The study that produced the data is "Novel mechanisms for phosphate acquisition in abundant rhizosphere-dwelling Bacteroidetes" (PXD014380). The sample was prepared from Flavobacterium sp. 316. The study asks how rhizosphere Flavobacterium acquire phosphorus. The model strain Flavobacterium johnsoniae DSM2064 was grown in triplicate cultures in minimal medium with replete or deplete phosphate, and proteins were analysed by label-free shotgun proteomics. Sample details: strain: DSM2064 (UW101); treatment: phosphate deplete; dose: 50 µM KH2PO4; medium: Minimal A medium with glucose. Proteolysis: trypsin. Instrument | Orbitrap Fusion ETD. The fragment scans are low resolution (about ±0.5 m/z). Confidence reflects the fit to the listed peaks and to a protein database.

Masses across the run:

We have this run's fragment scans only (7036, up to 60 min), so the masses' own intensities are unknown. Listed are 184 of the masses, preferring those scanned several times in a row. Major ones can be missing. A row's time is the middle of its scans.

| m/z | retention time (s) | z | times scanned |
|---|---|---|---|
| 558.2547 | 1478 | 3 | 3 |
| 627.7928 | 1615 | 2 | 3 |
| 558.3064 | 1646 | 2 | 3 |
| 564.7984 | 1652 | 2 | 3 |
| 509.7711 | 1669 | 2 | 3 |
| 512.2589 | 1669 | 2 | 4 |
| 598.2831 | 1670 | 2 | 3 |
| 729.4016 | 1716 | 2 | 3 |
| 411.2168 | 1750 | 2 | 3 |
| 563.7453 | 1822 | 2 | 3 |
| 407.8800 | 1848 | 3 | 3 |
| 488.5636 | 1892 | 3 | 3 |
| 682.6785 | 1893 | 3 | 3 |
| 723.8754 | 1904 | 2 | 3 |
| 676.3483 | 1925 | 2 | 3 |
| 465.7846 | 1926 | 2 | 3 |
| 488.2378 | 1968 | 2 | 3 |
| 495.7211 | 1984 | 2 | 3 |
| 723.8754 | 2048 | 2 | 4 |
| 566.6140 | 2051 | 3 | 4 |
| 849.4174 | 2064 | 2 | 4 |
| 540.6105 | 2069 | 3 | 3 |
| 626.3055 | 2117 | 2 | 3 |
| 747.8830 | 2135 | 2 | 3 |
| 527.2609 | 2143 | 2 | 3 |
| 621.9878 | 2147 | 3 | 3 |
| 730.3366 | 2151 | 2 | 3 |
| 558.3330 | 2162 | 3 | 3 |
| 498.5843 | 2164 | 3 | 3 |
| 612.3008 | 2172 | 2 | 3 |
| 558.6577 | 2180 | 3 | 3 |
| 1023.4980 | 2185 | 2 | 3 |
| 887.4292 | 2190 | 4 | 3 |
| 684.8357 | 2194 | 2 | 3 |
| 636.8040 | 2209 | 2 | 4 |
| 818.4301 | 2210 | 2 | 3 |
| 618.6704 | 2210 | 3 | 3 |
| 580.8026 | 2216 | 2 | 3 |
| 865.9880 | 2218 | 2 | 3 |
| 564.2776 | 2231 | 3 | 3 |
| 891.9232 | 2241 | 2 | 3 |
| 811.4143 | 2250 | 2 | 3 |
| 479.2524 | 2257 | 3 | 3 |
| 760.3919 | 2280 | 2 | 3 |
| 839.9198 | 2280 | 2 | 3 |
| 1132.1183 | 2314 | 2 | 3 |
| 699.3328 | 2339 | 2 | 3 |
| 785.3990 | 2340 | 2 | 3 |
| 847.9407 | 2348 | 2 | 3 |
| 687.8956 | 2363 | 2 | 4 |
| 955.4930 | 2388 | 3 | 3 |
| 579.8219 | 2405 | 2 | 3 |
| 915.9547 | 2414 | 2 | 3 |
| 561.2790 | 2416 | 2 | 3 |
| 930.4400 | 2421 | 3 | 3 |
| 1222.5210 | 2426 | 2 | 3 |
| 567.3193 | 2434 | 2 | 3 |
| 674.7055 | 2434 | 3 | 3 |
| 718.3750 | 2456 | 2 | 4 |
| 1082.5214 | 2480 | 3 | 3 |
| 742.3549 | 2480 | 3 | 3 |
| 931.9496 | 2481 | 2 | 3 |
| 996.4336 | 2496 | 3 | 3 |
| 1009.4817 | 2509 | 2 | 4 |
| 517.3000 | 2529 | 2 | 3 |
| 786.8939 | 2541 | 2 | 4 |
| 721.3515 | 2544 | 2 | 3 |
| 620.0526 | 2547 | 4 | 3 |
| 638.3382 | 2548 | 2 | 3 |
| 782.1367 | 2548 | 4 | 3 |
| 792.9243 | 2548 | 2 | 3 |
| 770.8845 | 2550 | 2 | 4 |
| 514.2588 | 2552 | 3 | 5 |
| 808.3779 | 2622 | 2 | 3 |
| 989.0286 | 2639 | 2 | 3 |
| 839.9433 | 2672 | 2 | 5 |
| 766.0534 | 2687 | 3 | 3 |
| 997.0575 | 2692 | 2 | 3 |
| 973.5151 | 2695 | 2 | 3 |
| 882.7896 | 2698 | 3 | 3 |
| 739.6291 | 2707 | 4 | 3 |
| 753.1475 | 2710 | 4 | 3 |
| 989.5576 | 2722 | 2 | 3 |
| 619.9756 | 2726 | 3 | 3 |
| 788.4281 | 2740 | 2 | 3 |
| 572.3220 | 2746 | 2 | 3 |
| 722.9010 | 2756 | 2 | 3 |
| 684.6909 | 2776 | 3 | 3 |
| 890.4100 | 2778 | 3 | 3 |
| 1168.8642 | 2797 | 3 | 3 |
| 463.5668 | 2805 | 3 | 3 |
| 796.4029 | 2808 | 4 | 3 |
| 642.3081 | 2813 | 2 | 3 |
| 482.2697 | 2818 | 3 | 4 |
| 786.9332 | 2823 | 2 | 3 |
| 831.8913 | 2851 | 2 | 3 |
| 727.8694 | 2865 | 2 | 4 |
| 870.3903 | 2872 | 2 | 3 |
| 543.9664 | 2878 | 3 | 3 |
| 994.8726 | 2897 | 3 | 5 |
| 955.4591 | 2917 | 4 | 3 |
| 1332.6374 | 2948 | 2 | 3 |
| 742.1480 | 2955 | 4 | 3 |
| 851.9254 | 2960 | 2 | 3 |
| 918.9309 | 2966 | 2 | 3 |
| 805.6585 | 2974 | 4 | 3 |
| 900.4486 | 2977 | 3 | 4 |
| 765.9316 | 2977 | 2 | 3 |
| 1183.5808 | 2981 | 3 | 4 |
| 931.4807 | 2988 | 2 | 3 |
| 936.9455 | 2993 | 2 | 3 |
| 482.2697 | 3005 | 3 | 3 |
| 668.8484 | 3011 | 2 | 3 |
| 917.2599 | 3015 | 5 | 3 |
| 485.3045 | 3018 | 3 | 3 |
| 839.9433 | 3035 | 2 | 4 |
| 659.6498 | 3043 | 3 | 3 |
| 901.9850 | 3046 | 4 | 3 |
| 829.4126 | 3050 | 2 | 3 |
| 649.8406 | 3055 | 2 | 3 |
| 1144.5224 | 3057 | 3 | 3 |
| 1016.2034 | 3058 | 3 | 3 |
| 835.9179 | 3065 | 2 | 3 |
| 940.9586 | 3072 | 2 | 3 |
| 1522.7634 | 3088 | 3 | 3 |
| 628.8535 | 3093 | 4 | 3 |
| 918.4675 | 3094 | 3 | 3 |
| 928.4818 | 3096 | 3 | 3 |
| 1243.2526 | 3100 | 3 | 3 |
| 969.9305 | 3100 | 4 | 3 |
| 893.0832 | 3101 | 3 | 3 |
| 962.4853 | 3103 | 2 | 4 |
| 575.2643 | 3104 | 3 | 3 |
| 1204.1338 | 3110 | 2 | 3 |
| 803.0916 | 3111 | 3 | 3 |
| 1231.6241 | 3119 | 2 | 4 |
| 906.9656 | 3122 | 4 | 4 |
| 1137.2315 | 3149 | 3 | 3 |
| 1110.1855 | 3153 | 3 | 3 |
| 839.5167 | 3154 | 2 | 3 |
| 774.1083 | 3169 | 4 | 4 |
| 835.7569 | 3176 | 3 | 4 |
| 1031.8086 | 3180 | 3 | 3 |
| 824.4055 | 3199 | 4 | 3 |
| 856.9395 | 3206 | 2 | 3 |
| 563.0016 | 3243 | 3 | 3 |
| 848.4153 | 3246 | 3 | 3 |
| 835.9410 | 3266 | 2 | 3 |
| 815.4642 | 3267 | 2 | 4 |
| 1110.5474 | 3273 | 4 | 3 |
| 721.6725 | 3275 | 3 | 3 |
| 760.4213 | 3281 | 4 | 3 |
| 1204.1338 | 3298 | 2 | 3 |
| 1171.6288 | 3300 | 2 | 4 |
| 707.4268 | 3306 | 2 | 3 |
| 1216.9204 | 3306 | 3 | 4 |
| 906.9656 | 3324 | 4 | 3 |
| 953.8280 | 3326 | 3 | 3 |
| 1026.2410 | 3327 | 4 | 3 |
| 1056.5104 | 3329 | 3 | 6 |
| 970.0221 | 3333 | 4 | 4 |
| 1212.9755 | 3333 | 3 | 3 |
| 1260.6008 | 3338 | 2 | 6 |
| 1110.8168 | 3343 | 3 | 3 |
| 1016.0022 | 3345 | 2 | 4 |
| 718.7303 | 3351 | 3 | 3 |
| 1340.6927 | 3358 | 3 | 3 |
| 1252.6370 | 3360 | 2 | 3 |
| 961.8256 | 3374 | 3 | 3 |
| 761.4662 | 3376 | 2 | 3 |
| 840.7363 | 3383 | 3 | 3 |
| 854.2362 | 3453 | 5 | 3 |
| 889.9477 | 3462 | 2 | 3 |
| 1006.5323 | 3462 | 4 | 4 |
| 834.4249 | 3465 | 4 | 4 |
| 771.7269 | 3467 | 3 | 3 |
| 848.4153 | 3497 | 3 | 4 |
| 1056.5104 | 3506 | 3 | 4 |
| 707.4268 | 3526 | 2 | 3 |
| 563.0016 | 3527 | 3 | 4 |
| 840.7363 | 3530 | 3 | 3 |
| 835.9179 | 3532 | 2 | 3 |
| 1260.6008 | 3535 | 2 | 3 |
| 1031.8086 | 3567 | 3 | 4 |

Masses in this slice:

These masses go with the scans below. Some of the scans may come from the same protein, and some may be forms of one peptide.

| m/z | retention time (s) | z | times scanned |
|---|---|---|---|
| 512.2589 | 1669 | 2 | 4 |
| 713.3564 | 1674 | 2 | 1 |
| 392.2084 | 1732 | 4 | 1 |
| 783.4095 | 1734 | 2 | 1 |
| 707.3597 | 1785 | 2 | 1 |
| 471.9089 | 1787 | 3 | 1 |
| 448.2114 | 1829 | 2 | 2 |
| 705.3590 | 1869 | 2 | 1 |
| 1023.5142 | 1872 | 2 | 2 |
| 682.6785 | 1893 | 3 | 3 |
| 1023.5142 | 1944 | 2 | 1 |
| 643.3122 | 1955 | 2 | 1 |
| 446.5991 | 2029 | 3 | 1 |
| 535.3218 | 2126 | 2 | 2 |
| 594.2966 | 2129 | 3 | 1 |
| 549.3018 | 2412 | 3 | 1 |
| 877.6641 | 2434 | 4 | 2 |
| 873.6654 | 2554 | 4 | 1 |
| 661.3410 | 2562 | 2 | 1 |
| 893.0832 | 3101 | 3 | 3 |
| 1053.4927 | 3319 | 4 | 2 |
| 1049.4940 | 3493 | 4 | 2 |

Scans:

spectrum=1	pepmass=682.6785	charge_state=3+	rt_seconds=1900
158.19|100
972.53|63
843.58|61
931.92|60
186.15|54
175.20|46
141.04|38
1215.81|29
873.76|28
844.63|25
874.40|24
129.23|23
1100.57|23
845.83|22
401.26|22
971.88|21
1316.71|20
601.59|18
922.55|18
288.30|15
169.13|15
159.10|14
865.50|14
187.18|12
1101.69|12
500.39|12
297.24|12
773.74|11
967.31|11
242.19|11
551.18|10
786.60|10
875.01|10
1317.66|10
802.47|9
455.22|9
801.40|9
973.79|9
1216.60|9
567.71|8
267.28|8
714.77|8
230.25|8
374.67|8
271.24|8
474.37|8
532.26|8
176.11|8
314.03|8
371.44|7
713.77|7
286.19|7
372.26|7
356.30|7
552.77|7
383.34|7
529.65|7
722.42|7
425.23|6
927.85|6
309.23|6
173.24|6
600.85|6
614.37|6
Fragment annotation: 175.20 [y1] | 288.30 [y2] | 401.26 [y3] | 500.39 [y4] | 601.59 [y5] | 786.60 [y7] | 843.58 [y8] | 972.53 [y9] | 1100.57 [y10] | 551.18 [y10^2+] | 722.42 [y13^2+] | 801.40 [y15^2+] | 873.76 [y17^2+] | 186.15 [b2] | 271.24 [y2-NH3] | 383.34 [y3-H2O] | 169.13 [b2-NH3] | 158.19 [a2] | 844.63 [y8 iso1] | 1101.69 [y10 iso1]
Likeliest peptide: NADGSGTQTNKEGGQTVIIR
Posterior probability: 0.99
Competing matches: -

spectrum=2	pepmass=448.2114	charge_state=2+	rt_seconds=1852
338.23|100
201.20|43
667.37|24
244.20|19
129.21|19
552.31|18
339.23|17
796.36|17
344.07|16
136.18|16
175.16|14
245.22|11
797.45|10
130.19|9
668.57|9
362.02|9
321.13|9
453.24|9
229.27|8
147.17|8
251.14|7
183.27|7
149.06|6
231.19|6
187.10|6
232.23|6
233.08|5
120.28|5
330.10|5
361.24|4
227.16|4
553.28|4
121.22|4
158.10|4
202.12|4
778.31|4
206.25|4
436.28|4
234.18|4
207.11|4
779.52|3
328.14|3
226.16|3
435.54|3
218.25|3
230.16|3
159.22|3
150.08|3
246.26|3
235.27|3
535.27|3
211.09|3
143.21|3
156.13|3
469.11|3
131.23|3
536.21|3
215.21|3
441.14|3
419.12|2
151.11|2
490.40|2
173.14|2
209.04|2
Fragment annotation: 175.16 [y1] | 338.23 [y2] | 453.24 [y3] | 552.31 [y4] | 667.37 [y5] | 796.36 [y6] | 229.27 [b2] | 344.07 [b3] | 158.10 [y1-NH3] | 321.13 [y2-NH3] | 436.28 [y3-NH3] | 535.27 [y4-NH3] | 778.31 [y6-H2O] | 211.09 [b2-H2O] | 201.20 [a2] | 136.18 [Y immonium] | 553.28 [y4 iso1] | 797.45 [y6 iso1]
Likeliest peptide: VEDVDYR
Posterior probability: 0.99
Competing matches: -

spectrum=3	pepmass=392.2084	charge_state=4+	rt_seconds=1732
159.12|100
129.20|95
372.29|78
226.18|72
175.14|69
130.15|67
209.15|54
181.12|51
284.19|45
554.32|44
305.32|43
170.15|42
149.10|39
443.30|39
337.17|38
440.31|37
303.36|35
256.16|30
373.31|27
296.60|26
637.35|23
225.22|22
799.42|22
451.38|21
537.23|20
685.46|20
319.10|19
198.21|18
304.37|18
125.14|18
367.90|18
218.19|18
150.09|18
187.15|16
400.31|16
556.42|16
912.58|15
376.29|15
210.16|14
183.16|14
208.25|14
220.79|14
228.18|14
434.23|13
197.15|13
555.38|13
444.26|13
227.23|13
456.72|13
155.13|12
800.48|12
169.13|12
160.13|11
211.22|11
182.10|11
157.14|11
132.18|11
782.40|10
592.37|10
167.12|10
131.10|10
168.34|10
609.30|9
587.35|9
Fragment annotation: 175.14 [y1] | 303.36 [y2] | 440.31 [y3] | 220.79 [y3^2+] | 554.32 [y4] | 685.46 [y5] | 799.42 [y6] | 400.31 [y6^2+] | 912.58 [y7] | 456.72 [y7^2+] | 157.14 [y1-H2O] | 782.40 [y6-NH3] | 637.35 [b5-NH3] | 159.12 [W immonium] | 555.38 [y4 iso1] | 800.48 [y6 iso1]
Likeliest peptide: QNKPWLNMNHKR
Posterior probability: 0.99
Competing matches: -

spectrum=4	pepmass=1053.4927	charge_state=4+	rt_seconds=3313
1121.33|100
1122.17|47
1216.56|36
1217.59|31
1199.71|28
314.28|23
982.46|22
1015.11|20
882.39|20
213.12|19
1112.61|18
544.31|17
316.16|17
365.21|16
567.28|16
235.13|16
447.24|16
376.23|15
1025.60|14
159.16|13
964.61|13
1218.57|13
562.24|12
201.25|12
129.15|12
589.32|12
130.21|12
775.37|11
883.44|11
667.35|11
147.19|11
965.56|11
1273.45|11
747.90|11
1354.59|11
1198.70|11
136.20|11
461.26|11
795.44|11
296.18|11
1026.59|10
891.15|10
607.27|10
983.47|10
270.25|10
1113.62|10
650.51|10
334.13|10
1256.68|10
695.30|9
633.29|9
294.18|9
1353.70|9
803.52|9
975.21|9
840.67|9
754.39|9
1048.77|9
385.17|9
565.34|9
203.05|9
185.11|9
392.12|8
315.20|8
Fragment annotation: 147.19 [y1] | 294.18 [y2] | 365.21 [y3] | 567.28 [y5] | 695.30 [y6] | 982.46 [y8] | 1216.56 [y10] | 1353.70 [y11] | 891.15 [y15^2+] | 964.61 [y16^2+] | 1015.11 [y17^2+] | 1121.33 [y19^2+] | 607.27 [b5] | 754.39 [b6] | 882.39 [b8] | 1273.45 [b11] | 129.15 [y1-H2O] | 589.32 [b5-H2O] | 1025.60 [b19-H2O^2+] | 159.16 [W immonium] | 883.44 [b8 iso1] | 983.47 [y8 iso1] | 1217.59 [y10 iso1]
Likeliest peptide: FGSWEFGAM[+15.9949]Q[+0.9840]DISDIIGVPDTFTVNIHPHTWQSDAFK
Posterior probability: 0.60
Competing matches: FGSWEFGAM[+15.9949]QDISDIIGVPDTFTVN[+0.9840]IHPHTWQSDAFK (prob. 0.20)

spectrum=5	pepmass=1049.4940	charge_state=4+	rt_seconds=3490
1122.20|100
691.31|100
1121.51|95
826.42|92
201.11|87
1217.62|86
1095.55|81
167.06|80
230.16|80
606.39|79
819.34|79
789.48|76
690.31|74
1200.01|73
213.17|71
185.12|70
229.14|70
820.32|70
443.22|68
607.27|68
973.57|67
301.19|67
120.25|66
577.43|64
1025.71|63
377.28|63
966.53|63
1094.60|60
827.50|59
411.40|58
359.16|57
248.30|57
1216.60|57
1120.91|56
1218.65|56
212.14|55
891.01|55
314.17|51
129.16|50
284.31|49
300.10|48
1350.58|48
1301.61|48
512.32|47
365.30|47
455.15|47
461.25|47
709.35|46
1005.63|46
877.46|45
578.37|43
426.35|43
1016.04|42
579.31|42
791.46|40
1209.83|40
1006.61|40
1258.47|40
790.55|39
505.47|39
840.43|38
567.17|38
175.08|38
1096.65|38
Fragment annotation: 365.30 [y3] | 567.17 [y5] | 1216.60 [y10] | 1121.51 [y19^2+] | 1258.47 [b23^2+] | 120.25 [F immonium]
Likeliest peptide: FGSWEFGAMQ[+0.9840]DISDIIGVPDTFTVNIHPHTWQSDAFK
Posterior probability: 0.30
Competing matches: FGSWEFGAMQDISDIIGVPDTFTVNIHPHTWQ[+0.9840]SDAFK (prob. 0.20); FGSWEFGAMQDISDIIGVPDTFTVN[+0.9840]IHPHTWQSDAFK (prob. 0.15)

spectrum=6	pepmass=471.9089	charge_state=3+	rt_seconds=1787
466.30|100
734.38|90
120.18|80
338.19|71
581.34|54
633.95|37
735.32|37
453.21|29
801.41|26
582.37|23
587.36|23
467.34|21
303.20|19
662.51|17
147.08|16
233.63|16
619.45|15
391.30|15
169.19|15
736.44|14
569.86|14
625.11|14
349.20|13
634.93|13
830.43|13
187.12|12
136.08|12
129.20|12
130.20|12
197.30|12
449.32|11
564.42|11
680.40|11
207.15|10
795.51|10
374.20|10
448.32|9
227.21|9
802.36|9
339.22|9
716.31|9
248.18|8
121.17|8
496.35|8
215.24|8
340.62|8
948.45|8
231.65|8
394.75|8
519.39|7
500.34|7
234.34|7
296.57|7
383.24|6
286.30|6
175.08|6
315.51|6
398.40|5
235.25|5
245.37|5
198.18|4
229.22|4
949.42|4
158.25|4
Fragment annotation: 147.08 [y1] | 303.20 [y2] | 466.30 [y3] | 233.63 [y3^2+] | 581.34 [y4] | 680.40 [y5] | 340.62 [y5^2+] | 795.51 [y6] | 398.40 [y6^2+] | 633.95 [y10^2+] | 391.30 [b3] | 619.45 [b5] | 734.38 [b6] | 948.45 [b8] | 129.20 [y1-H2O] | 286.30 [y2-NH3] | 448.32 [y3-H2O] | 449.32 [y3-NH3] | 374.20 [b3-NH3] | 207.15 [a2] | 120.18 [F immonium] | 136.08 [Y immonium] | 467.34 [y3 iso1] | 582.37 [y4 iso1] | 735.32 [b6 iso1] | 949.42 [b8 iso1]
Likeliest peptide: FSRVEDVDYRK
Posterior probability: 0.99
Competing matches: -

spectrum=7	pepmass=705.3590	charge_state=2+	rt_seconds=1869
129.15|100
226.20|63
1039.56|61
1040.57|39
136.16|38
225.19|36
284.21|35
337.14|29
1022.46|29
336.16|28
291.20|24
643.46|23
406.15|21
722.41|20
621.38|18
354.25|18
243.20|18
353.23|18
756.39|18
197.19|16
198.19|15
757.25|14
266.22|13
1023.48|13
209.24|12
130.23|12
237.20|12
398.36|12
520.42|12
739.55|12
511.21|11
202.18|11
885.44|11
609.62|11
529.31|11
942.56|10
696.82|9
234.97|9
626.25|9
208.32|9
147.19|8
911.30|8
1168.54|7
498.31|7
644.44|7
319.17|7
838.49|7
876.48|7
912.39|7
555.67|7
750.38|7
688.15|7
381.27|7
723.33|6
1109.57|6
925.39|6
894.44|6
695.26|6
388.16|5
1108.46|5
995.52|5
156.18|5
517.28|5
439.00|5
Relative to scan 3, the neutral mass is about 156.10 Da lighter. Shifted by that mass: that scan's y2 to 147.19 (y1 here), y3 to 284.21 (y2 here), y4 to 398.36 (y3 here), y5 to 529.31 (y4 here), y6 to 643.46 (y5 here).
Fragment annotation: 147.19 [y1] | 284.21 [y2] | 398.36 [y3] | 529.31 [y4] | 643.46 [y5] | 756.39 [y6] | 942.56 [y7] | 1039.56 [y8] | 520.42 [y8^2+] | 243.20 [b2] | 129.15 [y1-H2O] | 266.22 [y2-H2O] | 381.27 [y3-NH3] | 511.21 [y4-H2O] | 925.39 [y7-NH3] | 1022.46 [y8-NH3] | 225.19 [b2-H2O] | 226.20 [b2-NH3] | 353.23 [b3-H2O] | 354.25 [b3-NH3] | 750.38 [b6-NH3] | 995.52 [b8-NH3] | 1108.46 [b9-H2O] | 1109.57 [b9-NH3] | 644.44 [y5 iso1] | 1023.48 [y8-NH3 iso1] | 1040.57 [y8 iso1]
Likeliest peptide: QNKPWLNMNHK
Posterior probability: 0.99
Competing matches: -

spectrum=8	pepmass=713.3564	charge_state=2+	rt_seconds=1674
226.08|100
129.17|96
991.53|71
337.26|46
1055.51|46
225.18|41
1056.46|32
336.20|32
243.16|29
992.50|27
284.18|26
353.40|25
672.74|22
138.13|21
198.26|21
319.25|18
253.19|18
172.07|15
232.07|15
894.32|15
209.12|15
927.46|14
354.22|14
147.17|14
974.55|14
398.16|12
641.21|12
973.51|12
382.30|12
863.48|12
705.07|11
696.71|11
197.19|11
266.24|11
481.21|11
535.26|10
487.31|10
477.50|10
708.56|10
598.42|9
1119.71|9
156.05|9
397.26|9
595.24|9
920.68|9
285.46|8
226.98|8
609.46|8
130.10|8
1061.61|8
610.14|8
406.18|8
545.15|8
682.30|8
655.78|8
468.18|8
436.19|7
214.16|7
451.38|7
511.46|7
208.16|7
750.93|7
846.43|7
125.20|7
Compared with scan 7, this peptide measures about 15.99 Da heavier. Recurring here: that scan's b2, y1, y2 and y3. Shifted by that mass: that scan's y4 to 545.15, y8 to 1055.51.
Fragment annotation: 147.17 [y1] | 284.18 [y2] | 398.16 [y3] | 545.15 [y4] | 1055.51 [y8] | 243.16 [b2] | 468.18 [b4] | 129.17 [y1-H2O] | 266.24 [y2-H2O] | 225.18 [b2-H2O] | 226.08 [b2-NH3] | 353.40 [b3-H2O] | 451.38 [b4-NH3] | 863.48 [b7-H2O] | 1056.46 [y8 iso1]
Likeliest peptide: QNKPWLNM[+15.9949]NHK
Posterior probability: 0.99
Competing matches: -

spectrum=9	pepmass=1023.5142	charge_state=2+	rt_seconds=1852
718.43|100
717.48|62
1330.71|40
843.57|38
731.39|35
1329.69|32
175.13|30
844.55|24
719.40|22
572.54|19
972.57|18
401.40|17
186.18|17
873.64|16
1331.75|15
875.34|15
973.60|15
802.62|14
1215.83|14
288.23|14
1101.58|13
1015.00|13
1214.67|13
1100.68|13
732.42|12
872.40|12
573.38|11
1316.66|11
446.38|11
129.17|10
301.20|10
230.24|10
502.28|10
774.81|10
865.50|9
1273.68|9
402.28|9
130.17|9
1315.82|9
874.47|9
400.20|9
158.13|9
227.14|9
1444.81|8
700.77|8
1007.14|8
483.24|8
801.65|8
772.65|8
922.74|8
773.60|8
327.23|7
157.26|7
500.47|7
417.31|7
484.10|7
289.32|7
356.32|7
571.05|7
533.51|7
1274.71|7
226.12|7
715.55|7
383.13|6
Same neutral mass as scan 1, in a different charge state. Shared peaks include that scan's y2, y3, y4, y8, y9, y10, y15^2+ and y17^2+.
Fragment annotation: 175.13 [y1] | 288.23 [y2] | 401.40 [y3] | 500.47 [y4] | 843.57 [y8] | 972.57 [y9] | 1100.68 [y10] | 1214.67 [y11] | 1315.82 [y12] | 801.65 [y15^2+] | 873.64 [y17^2+] | 186.18 [b2] | 301.20 [b3] | 502.28 [b6] | 731.39 [b8] | 157.26 [y1-H2O] | 483.24 [y4-NH3] | 417.31 [a5] | 158.13 [a2 or y1-NH3] | 732.42 [b8 iso1] | 844.55 [y8 iso1]
Likeliest peptide: NADGSGTQTNKEGGQTVIIR
Posterior probability: 0.99
Competing matches: -

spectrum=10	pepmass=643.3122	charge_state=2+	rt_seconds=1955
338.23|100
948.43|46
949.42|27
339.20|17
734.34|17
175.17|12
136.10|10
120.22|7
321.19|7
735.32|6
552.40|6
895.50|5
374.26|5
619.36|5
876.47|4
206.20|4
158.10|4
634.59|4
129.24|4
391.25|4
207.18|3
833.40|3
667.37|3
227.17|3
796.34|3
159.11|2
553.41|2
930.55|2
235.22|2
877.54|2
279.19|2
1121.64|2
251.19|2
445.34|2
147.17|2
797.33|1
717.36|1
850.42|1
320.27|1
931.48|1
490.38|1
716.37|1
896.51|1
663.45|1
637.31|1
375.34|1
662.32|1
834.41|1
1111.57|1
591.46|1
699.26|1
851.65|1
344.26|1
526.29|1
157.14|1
Relative to scan 6, this peptide measures about 128.10 Da lighter. Shared peaks include scan 6's b3, b5, b6 and b8. Moved by the same mass: scan 6's y2 to 175.17 (y1 here), y3 to 338.23 (y2 here), y5 to 552.40 (y4 here), y6 to 667.37 (y5 here).
Fragment annotation: 175.17 [y1] | 338.23 [y2] | 552.40 [y4] | 667.37 [y5] | 796.34 [y6] | 895.50 [y7] | 235.22 [b2] | 391.25 [b3] | 619.36 [b5] | 734.34 [b6] | 833.40 [b7] | 948.43 [b8] | 1111.57 [b9] | 158.10 [y1-NH3] | 321.19 [y2-NH3] | 374.26 [b3-NH3] | 930.55 [b8-H2O] | 136.10 [Y immonium] | 375.34 [b3-NH3 iso1] | 553.41 [y4 iso1] | 735.32 [b6 iso1] | 797.33 [y6 iso1] | 834.41 [b7 iso1] | 896.51 [y7 iso1] | 949.42 [b8 iso1]
Likeliest peptide: FSRVEDVDYR
Posterior probability: 0.99
Competing matches: -

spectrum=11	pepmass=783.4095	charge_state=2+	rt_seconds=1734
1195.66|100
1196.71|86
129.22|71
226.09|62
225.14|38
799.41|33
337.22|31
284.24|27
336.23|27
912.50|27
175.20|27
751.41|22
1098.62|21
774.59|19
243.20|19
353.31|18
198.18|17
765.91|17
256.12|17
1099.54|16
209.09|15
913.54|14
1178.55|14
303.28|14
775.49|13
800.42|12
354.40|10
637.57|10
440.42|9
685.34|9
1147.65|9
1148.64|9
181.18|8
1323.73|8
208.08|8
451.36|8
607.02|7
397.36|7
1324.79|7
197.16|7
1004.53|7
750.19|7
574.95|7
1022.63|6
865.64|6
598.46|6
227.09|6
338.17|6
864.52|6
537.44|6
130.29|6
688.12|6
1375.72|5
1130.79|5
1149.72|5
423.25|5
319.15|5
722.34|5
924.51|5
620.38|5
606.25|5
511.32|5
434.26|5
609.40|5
Same neutral mass as scan 3, at another charge and at about the same time. Recurring here: scan 3's y1, y2, y3, y5, y6 and y7.
Fragment annotation: 175.20 [y1] | 303.28 [y2] | 440.42 [y3] | 685.34 [y5] | 799.41 [y6] | 912.50 [y7] | 1098.62 [y8] | 1195.66 [y9] | 598.46 [y9^2+] | 1323.73 [y10] | 243.20 [b2] | 423.25 [y3-NH3] | 537.44 [y4-NH3] | 1178.55 [y9-NH3] | 225.14 [b2-H2O] | 226.09 [b2-NH3] | 353.31 [b3-H2O] | 451.36 [b4-NH3] | 864.52 [b7-NH3] | 774.59 [precursor-H2O^2+] | 800.42 [y6 iso1] | 913.54 [y7 iso1] | 1099.54 [y8 iso1] | 1196.71 [y9 iso1] | 1324.79 [y10 iso1]
Likeliest peptide: QNKPWLNMNHKR
Posterior probability: 0.99
Competing matches: -

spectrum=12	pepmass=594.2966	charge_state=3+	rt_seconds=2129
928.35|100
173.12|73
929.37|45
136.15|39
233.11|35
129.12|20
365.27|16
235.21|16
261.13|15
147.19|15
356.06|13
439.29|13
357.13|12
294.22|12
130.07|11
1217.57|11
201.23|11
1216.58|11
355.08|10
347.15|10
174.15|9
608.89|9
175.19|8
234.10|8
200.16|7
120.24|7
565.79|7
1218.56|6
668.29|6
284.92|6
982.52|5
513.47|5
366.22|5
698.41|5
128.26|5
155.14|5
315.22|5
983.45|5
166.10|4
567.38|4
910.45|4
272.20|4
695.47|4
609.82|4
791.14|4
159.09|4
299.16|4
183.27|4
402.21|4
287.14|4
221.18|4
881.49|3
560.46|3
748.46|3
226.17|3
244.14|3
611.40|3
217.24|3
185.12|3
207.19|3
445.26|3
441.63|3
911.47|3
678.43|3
Fragment annotation: 147.19 [y1] | 294.22 [y2] | 365.27 [y3] | 567.38 [y5] | 695.47 [y6] | 881.49 [y7] | 982.52 [y8] | 560.46 [y9^2+] | 1216.58 [y10] | 608.89 [y10^2+] | 791.14 [y13^2+] | 201.23 [b2] | 315.22 [b3] | 129.12 [y1-H2O] | 347.15 [y3-H2O] | 678.43 [y6-NH3] | 173.12 [a2] | 287.14 [a3] | 120.24 [F immonium] | 159.09 [W immonium] | 366.22 [y3 iso1]
Likeliest peptide: TVNIHPHTWQSDAFK
Posterior probability: 0.99
Competing matches: -

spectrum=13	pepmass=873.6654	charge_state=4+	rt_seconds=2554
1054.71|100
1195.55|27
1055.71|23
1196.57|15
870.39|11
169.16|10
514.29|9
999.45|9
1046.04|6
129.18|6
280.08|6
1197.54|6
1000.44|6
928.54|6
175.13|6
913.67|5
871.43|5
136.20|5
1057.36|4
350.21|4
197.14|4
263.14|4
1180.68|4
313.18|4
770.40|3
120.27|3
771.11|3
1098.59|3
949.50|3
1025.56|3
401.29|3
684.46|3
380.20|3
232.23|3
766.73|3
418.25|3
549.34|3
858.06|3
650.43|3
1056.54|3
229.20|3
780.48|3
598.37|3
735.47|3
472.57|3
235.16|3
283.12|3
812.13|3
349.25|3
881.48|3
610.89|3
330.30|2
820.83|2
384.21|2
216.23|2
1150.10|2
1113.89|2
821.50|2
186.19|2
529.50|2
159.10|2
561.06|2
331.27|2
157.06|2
Fragment annotation: 175.13 [y1] | 232.23 [y2] | 418.25 [y3] | 549.34 [y4] | 650.43 [y5] | 870.39 [y7] | 999.45 [y8] | 1098.59 [y9] | 1195.55 [y10] | 186.19 [b2] | 770.40 [b14^2+] | 157.06 [y1-H2O] | 1054.71 [y20-NH3^2+] | 169.16 [b2-NH3] | 136.20 [Y immonium] | 159.10 [W immonium] | 871.43 [y7 iso1] | 1000.44 [y8 iso1] | 1196.57 [y10 iso1]
Likeliest peptide: KGSASNNREIYFTATGQATNNAPVEGYTMWGR
Posterior probability: 0.99
Competing matches: -

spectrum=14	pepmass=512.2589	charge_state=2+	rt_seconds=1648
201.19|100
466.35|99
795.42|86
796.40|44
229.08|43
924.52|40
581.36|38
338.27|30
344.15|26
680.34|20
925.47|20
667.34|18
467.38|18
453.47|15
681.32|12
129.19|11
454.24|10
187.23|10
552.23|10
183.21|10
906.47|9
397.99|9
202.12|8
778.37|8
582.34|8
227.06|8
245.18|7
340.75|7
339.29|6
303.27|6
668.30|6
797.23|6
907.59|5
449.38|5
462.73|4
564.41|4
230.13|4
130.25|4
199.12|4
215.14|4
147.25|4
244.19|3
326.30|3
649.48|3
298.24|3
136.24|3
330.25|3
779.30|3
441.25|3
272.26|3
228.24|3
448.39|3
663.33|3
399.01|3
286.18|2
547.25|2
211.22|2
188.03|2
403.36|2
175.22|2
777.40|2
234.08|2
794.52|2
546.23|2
Compared with scan 2, the neutral mass is about 128.10 Da heavier. The peaks in common include that scan's b2 and b3. Moved by the same mass: that scan's y1 to 303.27 (y2 here), y2 to 466.35 (y3 here), y3 to 581.36 (y4 here), y4 to 680.34 (y5 here), y5 to 795.42 (y6 here).
Fragment annotation: 147.25 [y1] | 303.27 [y2] | 466.35 [y3] | 581.36 [y4] | 680.34 [y5] | 795.42 [y6] | 924.52 [y7] | 229.08 [b2] | 344.15 [b3] | 129.19 [y1-H2O] | 286.18 [y2-NH3] | 663.33 [y5-NH3] | 777.40 [y6-H2O] | 778.37 [y6-NH3] | 906.47 [y7-H2O] | 211.22 [b2-H2O] | 326.30 [b3-H2O] | 201.19 [a2] | 136.24 [Y immonium] | 467.38 [y3 iso1] | 582.34 [y4 iso1] | 681.32 [y5 iso1] | 779.30 [y6-NH3 iso1] | 796.40 [y6 iso1] | 907.59 [y7-H2O iso1] | 925.47 [y7 iso1]
Likeliest peptide: VEDVDYRK
Posterior probability: 0.99
Competing matches: -

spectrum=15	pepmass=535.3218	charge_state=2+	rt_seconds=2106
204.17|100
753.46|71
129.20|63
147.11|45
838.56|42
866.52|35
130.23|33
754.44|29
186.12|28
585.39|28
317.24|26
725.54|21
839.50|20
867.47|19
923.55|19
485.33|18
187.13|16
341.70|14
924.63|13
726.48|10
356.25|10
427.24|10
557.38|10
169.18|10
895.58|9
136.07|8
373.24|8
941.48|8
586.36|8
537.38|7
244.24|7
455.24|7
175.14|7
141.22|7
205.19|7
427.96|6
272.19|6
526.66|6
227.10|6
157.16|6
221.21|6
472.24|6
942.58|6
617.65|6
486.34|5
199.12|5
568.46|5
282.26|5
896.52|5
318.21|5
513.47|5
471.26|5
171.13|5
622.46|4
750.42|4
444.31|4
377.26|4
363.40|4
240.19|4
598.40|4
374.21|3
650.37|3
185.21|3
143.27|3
Fragment annotation: 147.11 [y1] | 204.17 [y2] | 317.24 [y3] | 485.33 [y5] | 598.40 [y6] | 427.24 [y8^2+] | 373.24 [b3] | 472.24 [b4] | 585.39 [b5] | 341.70 [b6^2+] | 753.46 [b7] | 866.52 [b8] | 923.55 [b9] | 129.20 [y1-H2O] | 186.12 [y2-H2O] | 199.12 [b2-H2O] | 356.25 [b3-NH3] | 455.24 [b4-NH3] | 444.31 [a4] | 557.38 [a5] | 838.56 [a8] | 895.58 [a9] | 486.34 [y5 iso1] | 586.36 [b5 iso1] | 754.44 [b7 iso1] | 867.47 [b8 iso1] | 924.63 [b9 iso1]
Likeliest peptide: TDRVLPALGK
Posterior probability: 0.99
Competing matches: -

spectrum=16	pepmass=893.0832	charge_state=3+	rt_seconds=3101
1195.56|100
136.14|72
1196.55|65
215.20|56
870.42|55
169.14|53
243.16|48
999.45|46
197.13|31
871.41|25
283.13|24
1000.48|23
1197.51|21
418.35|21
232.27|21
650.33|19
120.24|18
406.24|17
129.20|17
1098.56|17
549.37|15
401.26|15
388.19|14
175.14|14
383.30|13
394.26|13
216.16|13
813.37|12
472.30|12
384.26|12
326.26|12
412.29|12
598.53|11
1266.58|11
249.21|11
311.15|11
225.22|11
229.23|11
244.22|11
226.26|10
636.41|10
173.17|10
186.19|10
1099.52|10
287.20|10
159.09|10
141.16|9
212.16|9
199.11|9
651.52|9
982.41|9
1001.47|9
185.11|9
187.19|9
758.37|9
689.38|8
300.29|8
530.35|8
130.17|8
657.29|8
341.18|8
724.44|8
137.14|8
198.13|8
Relative to scan 13, the neutral mass is about 814.40 Da lighter. Recurring here: that scan's y2, y3, y4, y5, y7, y8, y9 and y10.
Fragment annotation: 175.14 [y1] | 232.27 [y2] | 418.35 [y3] | 549.37 [y4] | 650.33 [y5] | 813.37 [y6] | 870.42 [y7] | 999.45 [y8] | 1098.56 [y9] | 1195.56 [y10] | 598.53 [y10^2+] | 1266.58 [y11] | 243.16 [b2] | 406.24 [b3] | 401.26 [y3-NH3] | 982.41 [y8-NH3] | 225.22 [b2-H2O] | 388.19 [b3-H2O] | 636.41 [b5-H2O] | 215.20 [a2] | 120.24 [F immonium] | 136.14 [Y immonium] | 159.09 [W immonium] | 651.52 [y5 iso1] | 871.41 [y7 iso1] | 1000.48 [y8 iso1] | 1099.52 [y9 iso1] | 1196.55 [y10 iso1]
Likeliest peptide: EIYFTATGQATNNAPVEGYTMWGR
Posterior probability: 0.99
Competing matches: -

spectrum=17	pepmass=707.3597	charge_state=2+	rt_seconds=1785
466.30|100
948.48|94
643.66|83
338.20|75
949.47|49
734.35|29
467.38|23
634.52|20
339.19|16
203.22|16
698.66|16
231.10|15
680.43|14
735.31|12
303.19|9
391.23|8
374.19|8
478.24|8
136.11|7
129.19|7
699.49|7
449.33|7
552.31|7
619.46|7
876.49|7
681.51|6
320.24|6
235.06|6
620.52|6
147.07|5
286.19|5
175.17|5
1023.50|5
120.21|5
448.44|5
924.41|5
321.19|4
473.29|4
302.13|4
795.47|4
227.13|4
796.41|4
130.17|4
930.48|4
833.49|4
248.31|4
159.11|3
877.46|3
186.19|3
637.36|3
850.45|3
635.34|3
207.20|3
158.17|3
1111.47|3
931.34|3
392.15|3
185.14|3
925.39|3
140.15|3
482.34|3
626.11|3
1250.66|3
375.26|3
Same neutral mass as scan 6, in a different charge state and at about the same time. The peaks in common include that scan's b5, b6, b8, y1, y2, y3, y5 and y6.
Fragment annotation: 147.07 [y1] | 303.19 [y2] | 466.30 [y3] | 680.43 [y5] | 795.47 [y6] | 924.41 [y7] | 1023.50 [y8] | 235.06 [b2] | 391.23 [b3] | 619.46 [b5] | 734.35 [b6] | 833.49 [b7] | 948.48 [b8] | 1111.47 [b9] | 634.52 [b10^2+] | 129.19 [y1-H2O] | 286.19 [y2-NH3] | 449.33 [y3-NH3] | 374.19 [b3-NH3] | 473.29 [b4-NH3] | 930.48 [b8-H2O] | 1250.66 [b10-NH3] | 207.20 [a2] | 698.66 [precursor-H2O^2+] | 136.11 [Y immonium] | 375.26 [b3-NH3 iso1] | 392.15 [b3 iso1] | 467.38 [y3 iso1] | 681.51 [y5 iso1] | 735.31 [b6 iso1] | 925.39 [y7 iso1] | 949.47 [b8 iso1]
Likeliest peptide: FSRVEDVDYRK
Posterior probability: 0.99
Competing matches: -

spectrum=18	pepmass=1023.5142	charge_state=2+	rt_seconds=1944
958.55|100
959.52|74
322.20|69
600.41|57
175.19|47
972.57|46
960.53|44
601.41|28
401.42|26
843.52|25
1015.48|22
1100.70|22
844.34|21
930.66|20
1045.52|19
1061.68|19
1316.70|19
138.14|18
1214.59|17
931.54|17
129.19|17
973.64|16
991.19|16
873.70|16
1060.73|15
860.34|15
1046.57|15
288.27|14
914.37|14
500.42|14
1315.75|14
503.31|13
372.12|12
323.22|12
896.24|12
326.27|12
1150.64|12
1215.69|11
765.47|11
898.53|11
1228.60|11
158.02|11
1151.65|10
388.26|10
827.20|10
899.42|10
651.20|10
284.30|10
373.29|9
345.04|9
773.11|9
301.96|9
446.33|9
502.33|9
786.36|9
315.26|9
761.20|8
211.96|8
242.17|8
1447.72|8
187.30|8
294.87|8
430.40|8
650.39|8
The same precursor as scan 9, but 2 min later. The peaks in common include that scan's y3, y4, y8, y9, y10, y11, y12 and y17^2+.
Fragment annotation: 175.19 [y1] | 288.27 [y2] | 401.42 [y3] | 500.42 [y4] | 601.41 [y5] | 786.36 [y7] | 843.52 [y8] | 972.57 [y9] | 1100.70 [y10] | 1214.59 [y11] | 1315.75 [y12] | 773.11 [y14^2+] | 873.70 [y17^2+] | 502.33 [b6] | 158.02 [a2 or y1-NH3] | 973.64 [y9 iso1] | 1215.69 [y11 iso1]
Likeliest peptide: NADGSGTQTNKEGGQTVIIR
Posterior probability: 0.99
Competing matches: -

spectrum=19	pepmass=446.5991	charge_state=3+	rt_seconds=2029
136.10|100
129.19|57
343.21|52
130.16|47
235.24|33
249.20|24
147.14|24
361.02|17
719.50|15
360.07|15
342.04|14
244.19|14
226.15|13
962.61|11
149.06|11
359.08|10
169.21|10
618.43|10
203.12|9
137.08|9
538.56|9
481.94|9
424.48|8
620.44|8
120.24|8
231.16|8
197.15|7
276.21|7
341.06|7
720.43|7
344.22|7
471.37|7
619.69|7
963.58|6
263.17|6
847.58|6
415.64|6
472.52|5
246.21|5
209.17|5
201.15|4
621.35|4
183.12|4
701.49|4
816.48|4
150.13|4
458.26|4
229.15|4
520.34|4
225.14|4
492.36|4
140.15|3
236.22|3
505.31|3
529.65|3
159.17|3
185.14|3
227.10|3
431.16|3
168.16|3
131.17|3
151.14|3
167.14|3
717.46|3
Fragment annotation: 147.14 [y1] | 246.21 [y2] | 343.21 [y3] | 471.37 [y4] | 618.43 [y5] | 719.50 [y6] | 847.58 [y7] | 424.48 [y7^2+] | 962.61 [y8] | 481.94 [y8^2+] | 538.56 [y9^2+] | 263.17 [b2] | 361.02 [b6^2+] | 129.19 [y1-H2O] | 229.15 [y2-NH3] | 701.49 [y6-H2O] | 235.24 [a2] | 120.24 [F immonium] | 136.10 [Y immonium] | 963.58 [y8 iso1]
Likeliest peptide: VYLDKTFKPVK
Posterior probability: 0.99
Competing matches: -

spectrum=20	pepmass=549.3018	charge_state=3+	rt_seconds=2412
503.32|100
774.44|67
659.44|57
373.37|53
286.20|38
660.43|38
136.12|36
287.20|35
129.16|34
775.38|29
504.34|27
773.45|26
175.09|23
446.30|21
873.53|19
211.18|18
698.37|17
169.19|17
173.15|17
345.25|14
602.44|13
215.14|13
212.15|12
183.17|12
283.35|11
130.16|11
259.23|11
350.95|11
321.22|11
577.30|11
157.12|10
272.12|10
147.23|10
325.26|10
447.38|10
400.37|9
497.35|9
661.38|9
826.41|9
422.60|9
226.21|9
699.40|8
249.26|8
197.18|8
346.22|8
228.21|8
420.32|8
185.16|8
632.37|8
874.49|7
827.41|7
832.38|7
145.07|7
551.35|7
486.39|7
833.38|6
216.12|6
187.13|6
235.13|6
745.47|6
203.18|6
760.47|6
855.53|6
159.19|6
Fragment annotation: 175.09 [y1] | 446.30 [y4] | 503.32 [y5] | 602.44 [y6] | 659.44 [y7] | 774.44 [y8] | 873.53 [y9] | 197.18 [b2] | 325.26 [b3] | 497.35 [b5] | 249.26 [b5^2+] | 773.45 [b7] | 157.12 [y1-H2O] | 486.39 [y5-NH3] | 169.19 [a2] | 632.37 [a6] | 745.47 [a7] | 136.12 [Y immonium] | 504.34 [y5 iso1] | 775.38 [y8 iso1] | 874.49 [y9 iso1]
Likeliest peptide: PVKGDYIVDGVGGLTR
Posterior probability: 0.99
Competing matches: -

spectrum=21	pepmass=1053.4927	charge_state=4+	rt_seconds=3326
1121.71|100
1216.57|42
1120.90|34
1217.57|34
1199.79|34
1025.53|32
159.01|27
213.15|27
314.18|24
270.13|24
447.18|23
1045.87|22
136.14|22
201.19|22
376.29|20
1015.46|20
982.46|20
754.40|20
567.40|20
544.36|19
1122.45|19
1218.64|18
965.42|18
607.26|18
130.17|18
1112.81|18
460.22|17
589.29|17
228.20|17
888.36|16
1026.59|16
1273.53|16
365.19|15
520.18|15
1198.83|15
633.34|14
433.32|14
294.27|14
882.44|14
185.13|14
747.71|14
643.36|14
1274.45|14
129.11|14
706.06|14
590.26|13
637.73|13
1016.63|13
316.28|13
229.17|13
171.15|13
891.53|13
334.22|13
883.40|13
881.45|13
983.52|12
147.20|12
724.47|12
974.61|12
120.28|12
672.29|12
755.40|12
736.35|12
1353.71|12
Relative to scan 12, this peptide measures about 2430.07 Da heavier. Recurring here: scan 12's y1, y2, y3, y5, y7, y8 and y10.
Fragment annotation: 147.20 [y1] | 294.27 [y2] | 365.19 [y3] | 567.40 [y5] | 881.45 [y7] | 982.46 [y8] | 1216.57 [y10] | 1353.71 [y11] | 891.53 [y15^2+] | 1015.46 [y17^2+] | 1121.71 [y19^2+] | 1199.79 [y21^2+] | 607.26 [b5] | 754.40 [b6] | 882.44 [b8] | 129.11 [y1-H2O] | 965.42 [y8-NH3] | 460.22 [b4-H2O] | 589.29 [b5-H2O] | 736.35 [b6-H2O] | 159.01 [W immonium] | 755.40 [b6 iso1] | 983.52 [y8 iso1] | 1217.57 [y10 iso1]
Likeliest peptide: FGSWEFGAM[+15.9949]QDISDIIGVPDTFTVN[+0.9840]IHPHTWQSDAFK
Posterior probability: 0.85
Competing matches: -

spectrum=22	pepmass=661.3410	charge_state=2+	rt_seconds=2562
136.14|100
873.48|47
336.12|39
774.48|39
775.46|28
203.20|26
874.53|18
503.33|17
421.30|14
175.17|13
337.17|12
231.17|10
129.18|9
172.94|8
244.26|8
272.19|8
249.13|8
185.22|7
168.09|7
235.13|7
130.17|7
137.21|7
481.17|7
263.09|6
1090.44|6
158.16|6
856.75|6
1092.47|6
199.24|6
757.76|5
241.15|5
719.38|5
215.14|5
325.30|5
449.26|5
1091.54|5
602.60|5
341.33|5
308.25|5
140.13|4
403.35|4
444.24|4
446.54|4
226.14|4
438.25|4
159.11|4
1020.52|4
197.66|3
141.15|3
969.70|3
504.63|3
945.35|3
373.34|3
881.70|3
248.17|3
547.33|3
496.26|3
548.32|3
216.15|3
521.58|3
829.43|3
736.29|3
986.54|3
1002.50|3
Against scan 20, this peptide measures about 324.22 Da lighter. The peaks in common include that scan's y1, y5, y8 and y9. Shifted by that mass: that scan's b5 to 172.94 (b2 here), b7 to 449.26 (b4 here).
Fragment annotation: 175.17 [y1] | 503.33 [y5] | 774.48 [y8] | 873.48 [y9] | 986.54 [y10] | 172.94 [b2] | 336.12 [b3] | 449.26 [b4] | 548.32 [b5] | 158.16 [y1-NH3] | 308.25 [a3] | 421.30 [a4] | 136.14 [Y immonium] | 874.53 [y9 iso1]
Likeliest peptide: GDYIVDGVGGLTR
Posterior probability: 0.99
Competing matches: -

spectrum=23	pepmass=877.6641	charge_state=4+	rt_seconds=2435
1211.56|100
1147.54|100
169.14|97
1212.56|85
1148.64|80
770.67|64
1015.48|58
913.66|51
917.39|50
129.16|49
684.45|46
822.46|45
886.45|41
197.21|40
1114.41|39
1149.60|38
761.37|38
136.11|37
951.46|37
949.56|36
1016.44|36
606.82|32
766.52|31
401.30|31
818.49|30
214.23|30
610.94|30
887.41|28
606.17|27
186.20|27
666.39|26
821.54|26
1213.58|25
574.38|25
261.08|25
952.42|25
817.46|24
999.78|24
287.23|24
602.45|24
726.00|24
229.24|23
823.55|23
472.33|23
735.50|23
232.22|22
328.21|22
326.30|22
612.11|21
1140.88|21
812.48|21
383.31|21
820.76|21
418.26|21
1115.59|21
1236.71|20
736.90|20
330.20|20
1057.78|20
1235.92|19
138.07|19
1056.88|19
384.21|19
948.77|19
Relative to scan 13, this peptide measures about 15.99 Da heavier. Shared peaks include scan 13's b2, b14^2+, y2 and y3. Shifted by that mass: scan 13's y5 to 666.39, y7 to 886.45, y8 to 1015.48, y9 to 1114.41, y10 to 1211.56.
Fragment annotation: 232.22 [y2] | 418.26 [y3] | 666.39 [y5] | 886.45 [y7] | 1015.48 [y8] | 1114.41 [y9] | 1211.56 [y10] | 186.20 [b2] | 330.20 [b7^2+] | 610.94 [b11^2+] | 684.45 [b12^2+] | 770.67 [b14^2+] | 913.66 [b17^2+] | 999.78 [b19^2+] | 1056.88 [b20^2+] | 766.52 [b22^3+] | 214.23 [y2-H2O] | 326.30 [b4-H2O] | 136.11 [Y immonium] | 887.41 [y7 iso1] | 1016.44 [y8 iso1] | 1115.59 [y9 iso1] | 1212.56 [y10 iso1]
Likeliest peptide: KGSASNNREIYFTATGQATNNAPVEGYTM[+15.9949]WGR
Posterior probability: 0.99
Competing matches: -

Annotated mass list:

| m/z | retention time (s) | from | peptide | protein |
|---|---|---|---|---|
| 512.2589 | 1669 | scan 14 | VEDVDYRK | Lipoprotein (A0A444VUB9) |
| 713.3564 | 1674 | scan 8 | QNKPWLNM[+15.9949]NHK | Lipoprotein (A0A444VUB9) |
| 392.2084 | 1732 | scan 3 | QNKPWLNMNHKR | Lipoprotein (A0A444VUB9) |
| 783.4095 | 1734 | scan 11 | QNKPWLNMNHKR | Lipoprotein (A0A444VUB9) |
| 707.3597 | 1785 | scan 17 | FSRVEDVDYRK | Lipoprotein (A0A444VUB9) |
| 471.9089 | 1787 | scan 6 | FSRVEDVDYRK | Lipoprotein (A0A444VUB9) |
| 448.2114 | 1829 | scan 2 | VEDVDYR | Lipoprotein (A0A444VUB9) |
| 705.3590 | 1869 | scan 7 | QNKPWLNMNHK | Lipoprotein (A0A444VUB9) |
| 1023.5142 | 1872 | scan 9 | NADGSGTQTNKEGGQTVIIR | Lipoprotein (A0A444VUB9) |
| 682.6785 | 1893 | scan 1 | NADGSGTQTNKEGGQTVIIR | Lipoprotein (A0A444VUB9) |
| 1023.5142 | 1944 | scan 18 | NADGSGTQTNKEGGQTVIIR | Lipoprotein (A0A444VUB9) |
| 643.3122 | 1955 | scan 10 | FSRVEDVDYR | Lipoprotein (A0A444VUB9) |
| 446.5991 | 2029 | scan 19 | VYLDKTFKPVK | Lipoprotein (A0A444VUB9) |
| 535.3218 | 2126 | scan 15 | TDRVLPALGK | Lipoprotein (A0A444VUB9) |
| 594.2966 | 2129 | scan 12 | TVNIHPHTWQSDAFK | Lipoprotein (A0A444VUB9) |
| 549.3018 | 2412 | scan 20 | PVKGDYIVDGVGGLTR | Lipoprotein (A0A444VUB9) |
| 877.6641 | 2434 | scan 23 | KGSASNNREIYFTATGQATNNAPVEGYTM[+15.9949]WGR | Lipoprotein (A0A444VUB9) |
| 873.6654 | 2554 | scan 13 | KGSASNNREIYFTATGQATNNAPVEGYTMWGR | Lipoprotein (A0A444VUB9) |
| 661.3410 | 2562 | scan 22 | GDYIVDGVGGLTR | Lipoprotein (A0A444VUB9) |
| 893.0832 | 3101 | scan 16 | EIYFTATGQATNNAPVEGYTMWGR | Lipoprotein (A0A444VUB9) |
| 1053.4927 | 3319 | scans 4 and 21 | FGSWEFGAM[+15.9949]QDISDIIGVPDTFTVN[+0.9840]IHPHTWQSDAFK | Lipoprotein (A0A444VUB9) |
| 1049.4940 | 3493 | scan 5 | FGSWEFGAMQ[+0.9840]DISDIIGVPDTFTVNIHPHTWQSDAFK (only a guess) | Lipoprotein (A0A444VUB9), if the peptide is right |

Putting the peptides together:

- Scans 1, 2, 3, 6, 7, 8, 9, 10, 11, 12, 13, 14, 15, 16, 17, 18, 19, 20, 21, 22 and 23: 15 peptides of Lipoprotein (NU08_3932, A0A444VUB9, Flavobacterium anhuiense). These scans cover residues 111-134, 179-188, 292-333, 404-415 and 432-488 of its 492 residues. Scans 4 and 5 may belong here too.